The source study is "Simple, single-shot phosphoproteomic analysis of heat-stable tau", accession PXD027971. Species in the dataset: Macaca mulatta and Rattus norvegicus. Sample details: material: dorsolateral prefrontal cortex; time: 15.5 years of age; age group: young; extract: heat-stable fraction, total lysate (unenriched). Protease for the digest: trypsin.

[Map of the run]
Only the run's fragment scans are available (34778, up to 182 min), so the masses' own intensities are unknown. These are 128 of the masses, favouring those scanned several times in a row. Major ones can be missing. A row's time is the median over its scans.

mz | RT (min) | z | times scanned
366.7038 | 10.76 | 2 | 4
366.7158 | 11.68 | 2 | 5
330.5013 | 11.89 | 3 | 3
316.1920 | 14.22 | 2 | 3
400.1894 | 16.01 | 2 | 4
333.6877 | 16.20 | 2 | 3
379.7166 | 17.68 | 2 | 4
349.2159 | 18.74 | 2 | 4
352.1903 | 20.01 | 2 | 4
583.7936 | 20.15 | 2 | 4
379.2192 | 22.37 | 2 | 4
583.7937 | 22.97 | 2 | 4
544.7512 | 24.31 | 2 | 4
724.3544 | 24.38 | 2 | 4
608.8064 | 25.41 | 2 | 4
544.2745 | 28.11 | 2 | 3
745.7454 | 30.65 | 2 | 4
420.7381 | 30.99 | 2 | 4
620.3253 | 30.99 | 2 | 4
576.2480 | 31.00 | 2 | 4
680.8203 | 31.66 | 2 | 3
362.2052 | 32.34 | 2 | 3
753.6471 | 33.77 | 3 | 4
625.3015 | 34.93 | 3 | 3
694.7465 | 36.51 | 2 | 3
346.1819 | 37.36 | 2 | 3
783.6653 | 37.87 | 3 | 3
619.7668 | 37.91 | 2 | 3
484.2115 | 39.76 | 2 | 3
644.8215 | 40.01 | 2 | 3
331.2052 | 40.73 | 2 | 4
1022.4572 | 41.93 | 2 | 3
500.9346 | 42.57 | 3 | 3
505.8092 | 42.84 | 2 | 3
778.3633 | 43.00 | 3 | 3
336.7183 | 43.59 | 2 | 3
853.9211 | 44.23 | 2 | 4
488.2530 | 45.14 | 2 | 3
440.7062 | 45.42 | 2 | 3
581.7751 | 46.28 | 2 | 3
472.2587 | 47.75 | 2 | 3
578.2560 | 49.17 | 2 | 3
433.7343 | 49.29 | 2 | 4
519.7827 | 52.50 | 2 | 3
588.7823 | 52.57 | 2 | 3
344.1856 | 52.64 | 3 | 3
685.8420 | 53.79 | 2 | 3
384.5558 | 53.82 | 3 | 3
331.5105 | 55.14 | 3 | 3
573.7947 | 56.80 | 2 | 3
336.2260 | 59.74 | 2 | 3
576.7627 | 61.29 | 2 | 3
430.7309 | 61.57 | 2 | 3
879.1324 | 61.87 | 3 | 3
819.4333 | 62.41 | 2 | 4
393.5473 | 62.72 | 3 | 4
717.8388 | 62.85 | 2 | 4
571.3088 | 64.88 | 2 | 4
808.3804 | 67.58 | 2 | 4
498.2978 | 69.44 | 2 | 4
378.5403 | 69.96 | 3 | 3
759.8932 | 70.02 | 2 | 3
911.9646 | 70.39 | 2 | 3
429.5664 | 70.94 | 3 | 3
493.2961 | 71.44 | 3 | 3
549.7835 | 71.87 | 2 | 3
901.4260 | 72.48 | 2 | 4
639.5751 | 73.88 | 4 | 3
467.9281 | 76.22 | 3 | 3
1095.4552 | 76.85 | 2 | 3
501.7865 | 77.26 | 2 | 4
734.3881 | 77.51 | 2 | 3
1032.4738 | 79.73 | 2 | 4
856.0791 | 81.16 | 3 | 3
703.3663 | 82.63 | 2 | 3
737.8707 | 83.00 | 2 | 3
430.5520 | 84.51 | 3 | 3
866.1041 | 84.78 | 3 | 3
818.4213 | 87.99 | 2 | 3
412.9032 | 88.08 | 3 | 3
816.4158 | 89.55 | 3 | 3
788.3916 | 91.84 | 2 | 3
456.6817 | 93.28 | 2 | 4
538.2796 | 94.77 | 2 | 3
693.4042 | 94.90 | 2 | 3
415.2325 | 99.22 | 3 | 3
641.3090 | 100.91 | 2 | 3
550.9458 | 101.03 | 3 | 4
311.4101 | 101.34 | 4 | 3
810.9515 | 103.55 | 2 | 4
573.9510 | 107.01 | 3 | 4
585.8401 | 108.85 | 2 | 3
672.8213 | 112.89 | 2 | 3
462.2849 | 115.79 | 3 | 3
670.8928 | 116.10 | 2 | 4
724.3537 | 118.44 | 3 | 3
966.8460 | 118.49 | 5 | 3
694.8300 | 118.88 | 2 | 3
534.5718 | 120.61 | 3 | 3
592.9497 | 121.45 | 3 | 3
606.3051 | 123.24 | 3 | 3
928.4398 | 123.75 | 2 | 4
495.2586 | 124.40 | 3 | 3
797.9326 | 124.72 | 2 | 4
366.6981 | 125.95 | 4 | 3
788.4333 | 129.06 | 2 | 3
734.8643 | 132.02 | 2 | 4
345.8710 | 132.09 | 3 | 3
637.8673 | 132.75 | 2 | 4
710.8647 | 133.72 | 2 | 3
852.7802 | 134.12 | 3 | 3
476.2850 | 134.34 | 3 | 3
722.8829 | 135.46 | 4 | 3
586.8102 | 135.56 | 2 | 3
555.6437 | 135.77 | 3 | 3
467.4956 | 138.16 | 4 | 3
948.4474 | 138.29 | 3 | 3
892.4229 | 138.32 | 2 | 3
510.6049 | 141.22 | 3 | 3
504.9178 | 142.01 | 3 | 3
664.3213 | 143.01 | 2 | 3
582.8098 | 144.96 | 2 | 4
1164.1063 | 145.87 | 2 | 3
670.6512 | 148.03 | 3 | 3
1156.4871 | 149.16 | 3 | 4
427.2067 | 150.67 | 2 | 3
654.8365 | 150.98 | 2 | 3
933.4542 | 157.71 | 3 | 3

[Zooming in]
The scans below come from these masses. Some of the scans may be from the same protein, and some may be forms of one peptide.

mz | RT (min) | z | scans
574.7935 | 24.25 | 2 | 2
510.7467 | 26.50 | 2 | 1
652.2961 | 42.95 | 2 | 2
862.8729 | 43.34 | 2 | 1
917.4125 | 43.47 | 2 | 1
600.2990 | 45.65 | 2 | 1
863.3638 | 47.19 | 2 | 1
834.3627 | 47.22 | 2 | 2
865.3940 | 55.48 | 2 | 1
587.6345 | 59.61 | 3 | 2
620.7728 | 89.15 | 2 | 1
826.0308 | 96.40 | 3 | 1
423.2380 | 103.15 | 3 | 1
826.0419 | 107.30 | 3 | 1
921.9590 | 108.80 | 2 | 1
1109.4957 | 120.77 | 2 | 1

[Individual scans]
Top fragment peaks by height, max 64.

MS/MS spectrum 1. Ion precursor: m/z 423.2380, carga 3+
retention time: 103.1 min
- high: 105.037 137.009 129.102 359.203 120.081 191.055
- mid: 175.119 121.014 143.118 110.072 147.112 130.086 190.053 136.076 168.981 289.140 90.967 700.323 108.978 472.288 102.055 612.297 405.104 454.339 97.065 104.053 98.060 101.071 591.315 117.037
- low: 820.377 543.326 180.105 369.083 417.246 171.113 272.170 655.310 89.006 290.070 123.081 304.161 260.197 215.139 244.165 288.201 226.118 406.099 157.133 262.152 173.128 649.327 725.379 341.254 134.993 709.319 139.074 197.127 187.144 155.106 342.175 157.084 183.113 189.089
Candidate: SPQGLELALPSR (confidence 0.99)
Protein: Ankyrin 2 (ANK2, F7H4E8)
Matched peaks: 175.12 y1 | 262.15 y2 | 359.20 y3 | 180.11 y3++ | 472.29 y4 | 543.33 y5 | 272.17 y5++ | 612.30 b6 | 725.38 b7 | 342.18 y3-NH3 | 101.07 immonium Q | 102.06 immonium E

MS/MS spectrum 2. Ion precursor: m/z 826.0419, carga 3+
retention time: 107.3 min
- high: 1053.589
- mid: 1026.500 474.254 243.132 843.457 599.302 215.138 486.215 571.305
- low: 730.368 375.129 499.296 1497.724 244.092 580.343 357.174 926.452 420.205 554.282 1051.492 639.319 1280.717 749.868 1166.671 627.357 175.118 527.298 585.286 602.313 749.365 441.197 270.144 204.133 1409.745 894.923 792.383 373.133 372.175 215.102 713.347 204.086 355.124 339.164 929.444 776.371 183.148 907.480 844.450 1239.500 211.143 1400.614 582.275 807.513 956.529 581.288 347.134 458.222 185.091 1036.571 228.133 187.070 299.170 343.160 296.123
Candidate: VDC[Carbamidomethyl]PSEGFSPSSSLPHC[Carbamidomethyl]LVSEGK (confidence 0.90)
Protein: Ankyrin 2 (ANK2, F7H4E8)
Matched peaks: 204.13 y2 | 420.21 y4 | 792.38 y7 | 929.44 y8 | 1026.50 y9 | 1497.72 y14 | 749.37 y14++ | 894.92 y17++ | 1051.49 y20++ | 215.10 b2 | 375.13 b3 | 347.13 a3 | 749.87 y14++ isotope

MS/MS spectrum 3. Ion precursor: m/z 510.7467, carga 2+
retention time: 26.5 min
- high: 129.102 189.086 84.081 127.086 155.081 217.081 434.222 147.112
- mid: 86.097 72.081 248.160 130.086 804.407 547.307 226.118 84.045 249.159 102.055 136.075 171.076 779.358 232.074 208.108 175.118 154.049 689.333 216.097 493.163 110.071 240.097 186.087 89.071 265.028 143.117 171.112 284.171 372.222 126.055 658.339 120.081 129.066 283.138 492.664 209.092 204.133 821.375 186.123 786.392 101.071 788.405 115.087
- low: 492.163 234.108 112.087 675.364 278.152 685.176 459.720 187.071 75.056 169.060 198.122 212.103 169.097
Candidate: SEEQIGETK (confidence 0.99)
Protein: Ankyrin 2 (ANK2, F7H4E8)
Matched peaks: 147.11 y1 | 248.16 y2 | 434.22 y4 | 547.31 y5 | 675.36 y6 | 804.41 y7 | 217.08 b2 | 129.10 y1-H2O | 130.09 y1-NH3 | 658.34 y6-NH3 | 786.39 y7-H2O | 189.09 a2 | 84.05 immonium E-H2O | 84.08 immonium K-NH3 | 86.10 immonium L/I | 101.07 immonium Q | 102.06 immonium E

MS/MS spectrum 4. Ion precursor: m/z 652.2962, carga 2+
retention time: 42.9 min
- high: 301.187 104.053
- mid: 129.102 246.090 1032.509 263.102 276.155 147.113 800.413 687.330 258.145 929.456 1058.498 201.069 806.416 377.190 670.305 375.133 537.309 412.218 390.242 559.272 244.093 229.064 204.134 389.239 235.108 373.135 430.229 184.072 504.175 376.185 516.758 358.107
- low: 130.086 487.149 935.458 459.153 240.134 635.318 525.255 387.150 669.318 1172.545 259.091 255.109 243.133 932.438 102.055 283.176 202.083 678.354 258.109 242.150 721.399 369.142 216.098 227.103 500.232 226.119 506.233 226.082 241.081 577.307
Candidate: MNEEIQEEPGK (confidence 0.99)
Protein: Ankyrin 2 (ANK2, F7H4E8)
Matched peaks: 147.11 y1 | 204.13 y2 | 301.19 y3 | 430.23 y4 | 559.27 y5 | 687.33 y6 | 800.41 y7 | 929.46 y8 | 1058.50 y9 | 1172.55 y10 | 246.09 b2 | 375.13 b3 | 504.18 b4 | 129.10 y1-H2O | 130.09 y1-NH3 | 283.18 y3-H2O | 412.22 y4-H2O | 669.32 y6-H2O | 670.31 y6-NH3 | 229.06 b2-NH3 | 358.11 b3-NH3 | 487.15 b4-NH3 | 216.10 internal-NE-CO | 226.08 internal-NE-H2O | 227.10 internal-EP | 241.08 internal-EE-H2O | 242.15 internal-IQ | 243.13 internal-EI | 244.09 internal-NE | 258.11 internal-QE | 259.09 internal-EE | 369.14 internal-QEE-H2O | 373.14 internal-NEE | 387.15 internal-QEE | 500.23 internal-EEIQ | 102.06 immonium E | 104.05 immonium M

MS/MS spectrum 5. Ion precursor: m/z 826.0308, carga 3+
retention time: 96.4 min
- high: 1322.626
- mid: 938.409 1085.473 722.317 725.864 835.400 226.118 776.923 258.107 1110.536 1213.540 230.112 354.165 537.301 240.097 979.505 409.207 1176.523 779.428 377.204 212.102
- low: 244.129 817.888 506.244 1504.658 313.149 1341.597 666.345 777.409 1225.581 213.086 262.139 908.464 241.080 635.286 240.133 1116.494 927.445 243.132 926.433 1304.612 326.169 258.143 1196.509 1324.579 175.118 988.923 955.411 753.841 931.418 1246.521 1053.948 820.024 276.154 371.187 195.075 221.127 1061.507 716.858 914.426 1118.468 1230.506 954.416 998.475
Candidate: QELEDNDKYQQFCLSEETEK (confidence 0.99)
Protein: Ankyrin 2 (ANK2, F7H4E8)
Matched peaks: 276.15 y2 | 377.20 y3 | 506.24 y4 | 635.29 y5 | 722.32 y6 | 835.40 y7 | 938.41 y8 | 1085.47 y9 | 1213.54 y10 | 1341.60 y11 | 1504.66 y12 | 931.42 y15++ | 988.92 y16++ | 258.11 b2 | 371.19 b3 | 258.14 y2-H2O | 1196.51 y10-NH3 | 1324.58 y11-NH3 | 240.10 b2-H2O | 241.08 b2-NH3 | 354.17 b3-NH3 | 954.42 b8-H2O | 1118.47 b9-NH3 | 1246.52 b10-NH3 | 230.11 a2 | 820.02 precursor-H2O+++ | 243.13 internal-EL | 244.13 internal-DK

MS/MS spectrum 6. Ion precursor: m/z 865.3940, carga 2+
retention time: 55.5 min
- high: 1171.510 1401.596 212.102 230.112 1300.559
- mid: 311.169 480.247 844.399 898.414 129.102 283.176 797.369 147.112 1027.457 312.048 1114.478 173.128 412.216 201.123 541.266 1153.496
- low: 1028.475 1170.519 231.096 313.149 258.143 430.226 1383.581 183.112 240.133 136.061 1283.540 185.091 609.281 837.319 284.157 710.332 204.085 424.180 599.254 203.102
Candidate: GATVTEGSETSTEGFQ[Deamidated]K (confidence 0.95)
Protein: Ankyrin 2 (ANK2, F7H4E8)
Matched peaks: 147.11 y1 | 480.25 y4 | 609.28 y5 | 710.33 y6 | 797.37 y7 | 898.41 y8 | 1027.46 y9 | 1114.48 y10 | 1171.51 y11 | 1300.56 y12 | 1401.60 y13 | 230.11 b3 | 430.23 b5 | 129.10 y1-H2O | 258.14 y2-H2O | 1153.50 y11-H2O | 1283.54 y12-NH3 | 1383.58 y13-H2O | 212.10 b3-H2O | 311.17 b4-H2O | 412.22 b5-H2O | 541.27 b6-H2O | 173.13 internal-TV-CO | 183.11 internal-TV-H2O | 201.12 internal-TV | 203.10 internal-TE-CO | 231.10 internal-TE

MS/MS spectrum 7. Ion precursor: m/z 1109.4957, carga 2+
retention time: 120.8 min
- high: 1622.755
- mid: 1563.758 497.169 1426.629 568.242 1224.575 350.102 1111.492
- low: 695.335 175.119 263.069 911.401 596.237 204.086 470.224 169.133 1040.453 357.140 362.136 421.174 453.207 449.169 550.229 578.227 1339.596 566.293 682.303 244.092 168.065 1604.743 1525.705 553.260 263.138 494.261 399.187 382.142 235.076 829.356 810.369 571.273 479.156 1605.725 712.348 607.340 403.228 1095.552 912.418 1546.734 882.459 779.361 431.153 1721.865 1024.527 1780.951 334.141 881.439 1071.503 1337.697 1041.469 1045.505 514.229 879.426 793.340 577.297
Candidate: FSM[Oxidation]DVPVSDLAETDEIYDR (confidence 0.99)
Protein: Ankyrin 2 (ANK2, F7H4E8)
Matched peaks: 175.12 y1 | 453.21 y3 | 566.29 y4 | 695.34 y5 | 810.37 y6 | 911.40 y7 | 1040.45 y8 | 1111.49 y9 | 1224.58 y10 | 1339.60 y11 | 1426.63 y12 | 1525.71 y13 | 1622.76 y14 | 382.14 b3 | 497.17 b4 | 596.24 b5 | 793.34 y6-NH3 | 1604.74 y14-H2O | 1605.73 y14-NH3 | 479.16 b4-H2O | 578.23 b5-H2O | 568.24 a5 | 235.08 internal-SM[Oxidation] | 263.07 internal-M[Oxidation]D | 350.10 internal-SM[Oxidation]D | 362.14 internal-M[Oxidation]DV | 399.19 internal-PVSD | 449.17 internal-SM[Oxidation]DV

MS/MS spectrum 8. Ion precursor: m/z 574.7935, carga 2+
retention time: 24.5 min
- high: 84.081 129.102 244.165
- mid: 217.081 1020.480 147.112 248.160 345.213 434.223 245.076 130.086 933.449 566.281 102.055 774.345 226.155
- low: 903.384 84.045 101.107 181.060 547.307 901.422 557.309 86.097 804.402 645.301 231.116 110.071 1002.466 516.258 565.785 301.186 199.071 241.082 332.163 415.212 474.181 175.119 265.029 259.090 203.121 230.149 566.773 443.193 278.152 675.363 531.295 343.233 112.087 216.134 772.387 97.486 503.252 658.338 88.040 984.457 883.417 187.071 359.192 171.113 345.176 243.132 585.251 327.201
Relative to scan 3, the neutral mass is about 128.09 Da heavier. Shared peaks include scan 3's y1, y2, y4, y5, y6 and y7. Moved by the same mass: that scan's b2 to 345.18 (b3 here).
Candidate: KSEEQIGETK (confidence 0.99)
Protein: Ankyrin 2 (ANK2, F7H4E8)
Matched peaks: 147.11 y1 | 248.16 y2 | 434.22 y4 | 547.31 y5 | 675.36 y6 | 804.40 y7 | 933.45 y8 | 1020.48 y9 | 216.13 b2 | 345.18 b3 | 772.39 b7 | 901.42 b8 | 1002.47 b9 | 129.10 y1-H2O | 130.09 y1-NH3 | 230.15 y2-H2O | 359.19 y3-H2O | 658.34 y6-NH3 | 585.25 b5-NH3 | 883.42 b8-H2O | 984.46 b9-H2O | 101.11 a1 | 565.79 precursor-H2O++ | 566.28 precursor-NH3++ | 474.18 internal-SEEQ | 84.05 immonium E-H2O | 84.08 immonium K-NH3 | 86.10 immonium L/I | 102.06 immonium E

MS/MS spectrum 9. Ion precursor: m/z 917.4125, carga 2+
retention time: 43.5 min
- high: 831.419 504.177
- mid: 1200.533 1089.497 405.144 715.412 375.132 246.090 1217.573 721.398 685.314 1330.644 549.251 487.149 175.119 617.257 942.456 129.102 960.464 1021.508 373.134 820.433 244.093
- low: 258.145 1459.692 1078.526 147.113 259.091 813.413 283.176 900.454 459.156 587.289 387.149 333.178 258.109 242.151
Relative to scan 4, this peptide measures about 530.23 Da heavier. The peaks in common include that scan's b2, b3, b4 and y1. Moved by the same mass: that scan's y3 to 831.42 (y8 here), y4 to 960.46 (y9 here), y5 to 1089.50 (y10 here), y6 to 1217.57 (y11 here), y7 to 1330.64 (y12 here).
Candidate: MNEEIQEEPGKSEGEK (confidence 0.99)
Protein: Ankyrin 2 (ANK2, F7H4E8)
Matched peaks: 147.11 y1 | 333.18 y3 | 549.25 y5 | 831.42 y8 | 960.46 y9 | 1089.50 y10 | 1217.57 y11 | 1330.64 y12 | 1459.69 y13 | 246.09 b2 | 375.13 b3 | 504.18 b4 | 617.26 b5 | 129.10 y1-H2O | 258.15 y2-H2O | 813.41 y8-H2O | 942.46 y9-H2O | 1200.53 y11-NH3 | 487.15 b4-NH3 | 242.15 internal-IQ | 244.09 internal-NE | 258.11 internal-QE | 259.09 internal-EE | 283.18 internal-PGK | 373.13 internal-NEE | 387.15 internal-QEE

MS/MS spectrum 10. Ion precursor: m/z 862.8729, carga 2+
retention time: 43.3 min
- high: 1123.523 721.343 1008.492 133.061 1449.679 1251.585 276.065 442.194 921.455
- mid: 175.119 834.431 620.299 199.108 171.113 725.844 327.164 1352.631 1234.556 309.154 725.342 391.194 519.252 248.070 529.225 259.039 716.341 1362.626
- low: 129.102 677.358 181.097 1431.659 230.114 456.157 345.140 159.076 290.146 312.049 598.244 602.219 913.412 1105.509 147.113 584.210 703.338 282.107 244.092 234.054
Candidate: DC[Carbamidomethyl]PTQDSSITTQTDR (confidence 0.99)
Protein: Ankyrin 2 (ANK2, F7H4E8)
Matched peaks: 175.12 y1 | 290.15 y2 | 391.19 y3 | 519.25 y4 | 620.30 y5 | 721.34 y6 | 834.43 y7 | 921.46 y8 | 1008.49 y9 | 1123.52 y10 | 1251.59 y11 | 1352.63 y12 | 1449.68 y13 | 725.34 y13++ | 276.07 b2 | 602.22 b5 | 703.34 y6-H2O | 1105.51 y10-H2O | 1234.56 y11-NH3 | 1431.66 y13-H2O | 716.34 y13-H2O++ | 456.16 b4-H2O | 584.21 b5-H2O | 248.07 a2 | 171.11 internal-PT-CO | 181.10 internal-PT-H2O | 199.11 internal-PT | 230.11 internal-TQ | 244.09 internal-QD | 309.15 internal-PTQ-H2O | 327.16 internal-PTQ | 345.14 internal-TQD | 442.19 internal-PTQD | 529.23 internal-PTQDS | 725.84 y13++ isotope

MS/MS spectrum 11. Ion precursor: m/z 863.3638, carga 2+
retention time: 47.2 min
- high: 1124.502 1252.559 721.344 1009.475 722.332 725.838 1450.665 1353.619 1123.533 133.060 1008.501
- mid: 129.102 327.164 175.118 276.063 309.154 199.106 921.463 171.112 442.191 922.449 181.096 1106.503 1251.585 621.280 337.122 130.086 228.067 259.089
Against scan 10, the neutral mass is about 0.98 Da heavier. The peaks in common include that scan's b2 and y1. Shifted by that mass: that scan's y5 to 621.28, y6 to 722.33, y8 to 922.45, y9 to 1009.48, y10 to 1124.50.
Candidate: DC[Carbamidomethyl]PTQDSSITTQ[Deamidated]TDR (confidence 0.90)
Protein: Ankyrin 2 (ANK2, F7H4E8)
Matched peaks: 175.12 y1 | 621.28 y5 | 722.33 y6 | 922.45 y8 | 1009.48 y9 | 1124.50 y10 | 1252.56 y11 | 1353.62 y12 | 1450.67 y13 | 725.84 y13++ | 276.06 b2 | 1106.50 y10-H2O | 171.11 internal-PT-CO | 181.10 internal-PT-H2O | 199.11 internal-PT | 309.15 internal-PTQ-H2O | 327.16 internal-PTQ | 442.19 internal-PTQD

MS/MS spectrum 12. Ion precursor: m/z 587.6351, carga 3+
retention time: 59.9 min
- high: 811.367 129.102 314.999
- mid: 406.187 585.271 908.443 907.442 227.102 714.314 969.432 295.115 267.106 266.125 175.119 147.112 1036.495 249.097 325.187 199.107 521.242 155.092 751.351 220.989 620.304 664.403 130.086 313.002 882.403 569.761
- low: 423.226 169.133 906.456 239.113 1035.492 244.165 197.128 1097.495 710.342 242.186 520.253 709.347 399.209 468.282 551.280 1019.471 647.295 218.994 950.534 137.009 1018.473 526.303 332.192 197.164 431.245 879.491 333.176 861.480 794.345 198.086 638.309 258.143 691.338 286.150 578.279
Candidate: KIPEPVQSAPEGESHR (confidence 0.99)
Protein: Ankyrin 2 (ANK2, F7H4E8)
Matched peaks: 175.12 y1 | 399.21 y3 | 585.27 y5 | 714.31 y6 | 811.37 y7 | 406.19 y7++ | 882.40 y8 | 969.43 y9 | 1097.50 y10 | 242.19 b2 | 468.28 b4 | 664.40 b6 | 879.49 b8 | 950.53 b9 | 794.35 y7-NH3 | 638.31 y12-H2O++ | 751.35 y14-H2O++ | 861.48 b8-H2O | 431.25 b8-H2O++ | 325.19 internal-PVQ | 551.28 internal-PEPVQ

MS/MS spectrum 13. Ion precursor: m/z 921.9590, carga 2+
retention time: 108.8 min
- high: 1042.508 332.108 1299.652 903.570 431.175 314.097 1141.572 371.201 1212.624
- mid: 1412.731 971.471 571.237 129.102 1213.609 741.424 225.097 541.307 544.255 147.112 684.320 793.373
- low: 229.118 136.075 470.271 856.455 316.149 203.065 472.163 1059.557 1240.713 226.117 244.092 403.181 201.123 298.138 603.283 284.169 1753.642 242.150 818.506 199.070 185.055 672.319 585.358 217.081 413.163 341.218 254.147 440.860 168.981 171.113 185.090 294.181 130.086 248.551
Candidate: DSEVLSAVADDSLAVSHK (confidence 0.99)
Protein: Ankyrin 2 (ANK2, F7H4E8)
Matched peaks: 147.11 y1 | 284.17 y2 | 371.20 y3 | 470.27 y4 | 541.31 y5 | 741.42 y7 | 856.46 y8 | 971.47 y9 | 1042.51 y10 | 1141.57 y11 | 1212.62 y12 | 1299.65 y13 | 1412.73 y14 | 203.07 b2 | 332.11 b3 | 431.18 b4 | 544.26 b5 | 129.10 y1-H2O | 130.09 y1-NH3 | 185.06 b2-H2O | 314.10 b3-H2O | 413.16 b4-H2O | 684.32 b7-H2O | 403.18 a4 | 171.11 internal-AV | 199.07 internal-SE-H2O | 201.12 internal-LS | 217.08 internal-SE | 225.10 internal-SH | 229.12 internal-EV | 242.15 internal-AVA | 298.14 internal-SEV-H2O | 316.15 internal-SEV

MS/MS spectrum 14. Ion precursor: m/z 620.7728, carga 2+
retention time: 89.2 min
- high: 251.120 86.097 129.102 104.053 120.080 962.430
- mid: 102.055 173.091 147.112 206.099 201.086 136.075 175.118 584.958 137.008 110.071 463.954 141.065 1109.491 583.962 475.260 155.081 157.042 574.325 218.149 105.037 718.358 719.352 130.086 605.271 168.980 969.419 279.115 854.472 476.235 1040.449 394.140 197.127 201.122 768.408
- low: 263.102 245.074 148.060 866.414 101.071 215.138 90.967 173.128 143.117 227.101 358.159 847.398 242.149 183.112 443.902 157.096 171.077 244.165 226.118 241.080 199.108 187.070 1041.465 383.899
Candidate: MFDELEQ[Deamidated]EAK (confidence 0.98)
Protein: Ankyrin 2 (ANK2, F7H4E8)
Matched peaks: 147.11 y1 | 218.15 y2 | 476.24 y4 | 605.27 y5 | 718.36 y6 | 847.40 y7 | 962.43 y8 | 1109.49 y9 | 279.12 b2 | 394.14 b3 | 129.10 y1-H2O | 130.09 y1-NH3 | 201.12 y2-NH3 | 251.12 a2 | 173.09 internal-EA-CO | 201.09 internal-EA | 245.07 internal-DE | 263.10 internal-FD | 358.16 internal-DEL | 86.10 immonium L/I | 102.06 immonium E | 104.05 immonium M | 120.08 immonium F

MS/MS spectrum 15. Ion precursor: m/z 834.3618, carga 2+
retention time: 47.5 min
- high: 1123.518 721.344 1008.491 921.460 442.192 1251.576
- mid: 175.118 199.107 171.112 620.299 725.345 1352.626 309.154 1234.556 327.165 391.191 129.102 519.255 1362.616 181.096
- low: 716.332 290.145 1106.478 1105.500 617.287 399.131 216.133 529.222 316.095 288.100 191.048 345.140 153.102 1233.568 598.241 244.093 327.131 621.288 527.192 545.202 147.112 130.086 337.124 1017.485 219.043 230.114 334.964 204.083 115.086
Relative to scan 10, this peptide measures about 57.02 Da lighter. Shared peaks include scan 10's y5, y6, y8, y9, y10, y11, y12 and y13++. Shifted by that mass: scan 10's b2 to 219.04, b5 to 545.20.
Candidate: DCPTQDSSITTQTDR (confidence 0.99)
Protein: Ankyrin 2 (ANK2, F7H4E8)
Matched peaks: 175.12 y1 | 290.15 y2 | 391.19 y3 | 519.26 y4 | 620.30 y5 | 721.34 y6 | 921.46 y8 | 1008.49 y9 | 1123.52 y10 | 1251.58 y11 | 1352.63 y12 | 725.35 y13++ | 219.04 b2 | 316.10 b3 | 545.20 b5 | 1105.50 y10-H2O | 1233.57 y11-H2O | 1234.56 y11-NH3 | 617.29 y11-H2O++ | 716.33 y13-H2O++ | 399.13 b4-H2O | 527.19 b5-H2O | 191.05 a2 | 288.10 a3 | 171.11 internal-PT-CO | 181.10 internal-PT-H2O | 199.11 internal-PT | 230.11 internal-TQ | 244.09 internal-QD | 309.15 internal-PTQ-H2O | 327.13 internal-TQD-H2O | 327.17 internal-PTQ | 345.14 internal-TQD | 442.19 internal-PTQD | 529.22 internal-PTQDS

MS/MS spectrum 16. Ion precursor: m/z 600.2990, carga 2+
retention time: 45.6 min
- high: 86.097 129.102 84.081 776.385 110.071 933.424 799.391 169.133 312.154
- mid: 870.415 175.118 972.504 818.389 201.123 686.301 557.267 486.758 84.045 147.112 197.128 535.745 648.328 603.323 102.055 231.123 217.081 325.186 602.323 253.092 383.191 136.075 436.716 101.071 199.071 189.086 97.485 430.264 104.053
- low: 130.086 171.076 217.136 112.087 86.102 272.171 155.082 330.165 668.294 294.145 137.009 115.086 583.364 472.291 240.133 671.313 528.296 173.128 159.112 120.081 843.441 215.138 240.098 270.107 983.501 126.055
Candidate: ESLALQ[Deamidated]GSHEK (confidence 0.99)
Protein: Ankyrin 2 (ANK2, F7H4E8)
Matched peaks: 147.11 y1 | 557.27 y5 | 686.30 y6 | 799.39 y7 | 217.08 b2 | 330.17 b3 | 129.10 y1-H2O | 130.09 y1-NH3 | 668.29 y6-H2O | 199.07 b2-H2O | 312.15 b3-H2O | 383.19 b4-H2O | 102.06 a1 | 189.09 a2 | 84.05 immonium E-H2O | 84.08 immonium K-NH3 | 86.10 immonium L/I | 110.07 immonium H

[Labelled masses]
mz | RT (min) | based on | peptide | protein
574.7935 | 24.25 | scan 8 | KSEEQIGETK | ANK2
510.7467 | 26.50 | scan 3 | SEEQIGETK | ANK2
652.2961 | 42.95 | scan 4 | MNEEIQEEPGK | ANK2
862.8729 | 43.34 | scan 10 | DC[Carbamidomethyl]PTQDSSITTQTDR | ANK2
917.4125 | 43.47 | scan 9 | MNEEIQEEPGKSEGEK | ANK2
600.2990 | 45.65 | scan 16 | ESLALQ[Deamidated]GSHEK | ANK2
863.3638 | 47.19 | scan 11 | DC[Carbamidomethyl]PTQDSSITTQ[Deamidated]TDR | ANK2
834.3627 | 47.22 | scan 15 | DCPTQDSSITTQTDR | ANK2
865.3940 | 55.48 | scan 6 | GATVTEGSETSTEGFQ[Deamidated]K | ANK2
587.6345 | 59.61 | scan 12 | KIPEPVQSAPEGESHR | ANK2
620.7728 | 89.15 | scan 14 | MFDELEQ[Deamidated]EAK | ANK2
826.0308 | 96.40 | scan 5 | QELEDNDKYQQFCLSEETEK | ANK2
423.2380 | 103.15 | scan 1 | SPQGLELALPSR | ANK2
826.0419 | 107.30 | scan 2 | VDC[Carbamidomethyl]PSEGFSPSSSLPHC[Carbamidomethyl]LVSEGK | ANK2
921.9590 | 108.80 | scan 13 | DSEVLSAVADDSLAVSHK | ANK2
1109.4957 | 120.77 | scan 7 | FSM[Oxidation]DVPVSDLAETDEIYDR | ANK2

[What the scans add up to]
- Scans 1, 2, 3, 4, 5, 6, 7, 8, 9, 10, 11, 12, 13, 14, 15 and 16: 14 peptides of Ankyrin 2 (ANK2, F7H4E8). These scans cover residues 2087-2102, 2138-2157, 2249-2258, 2289-2305, 2401-2430, 2593-2602, 2718-2733, 2806-2816, 2833-2855 and 2885-2918 of its 4045 residues.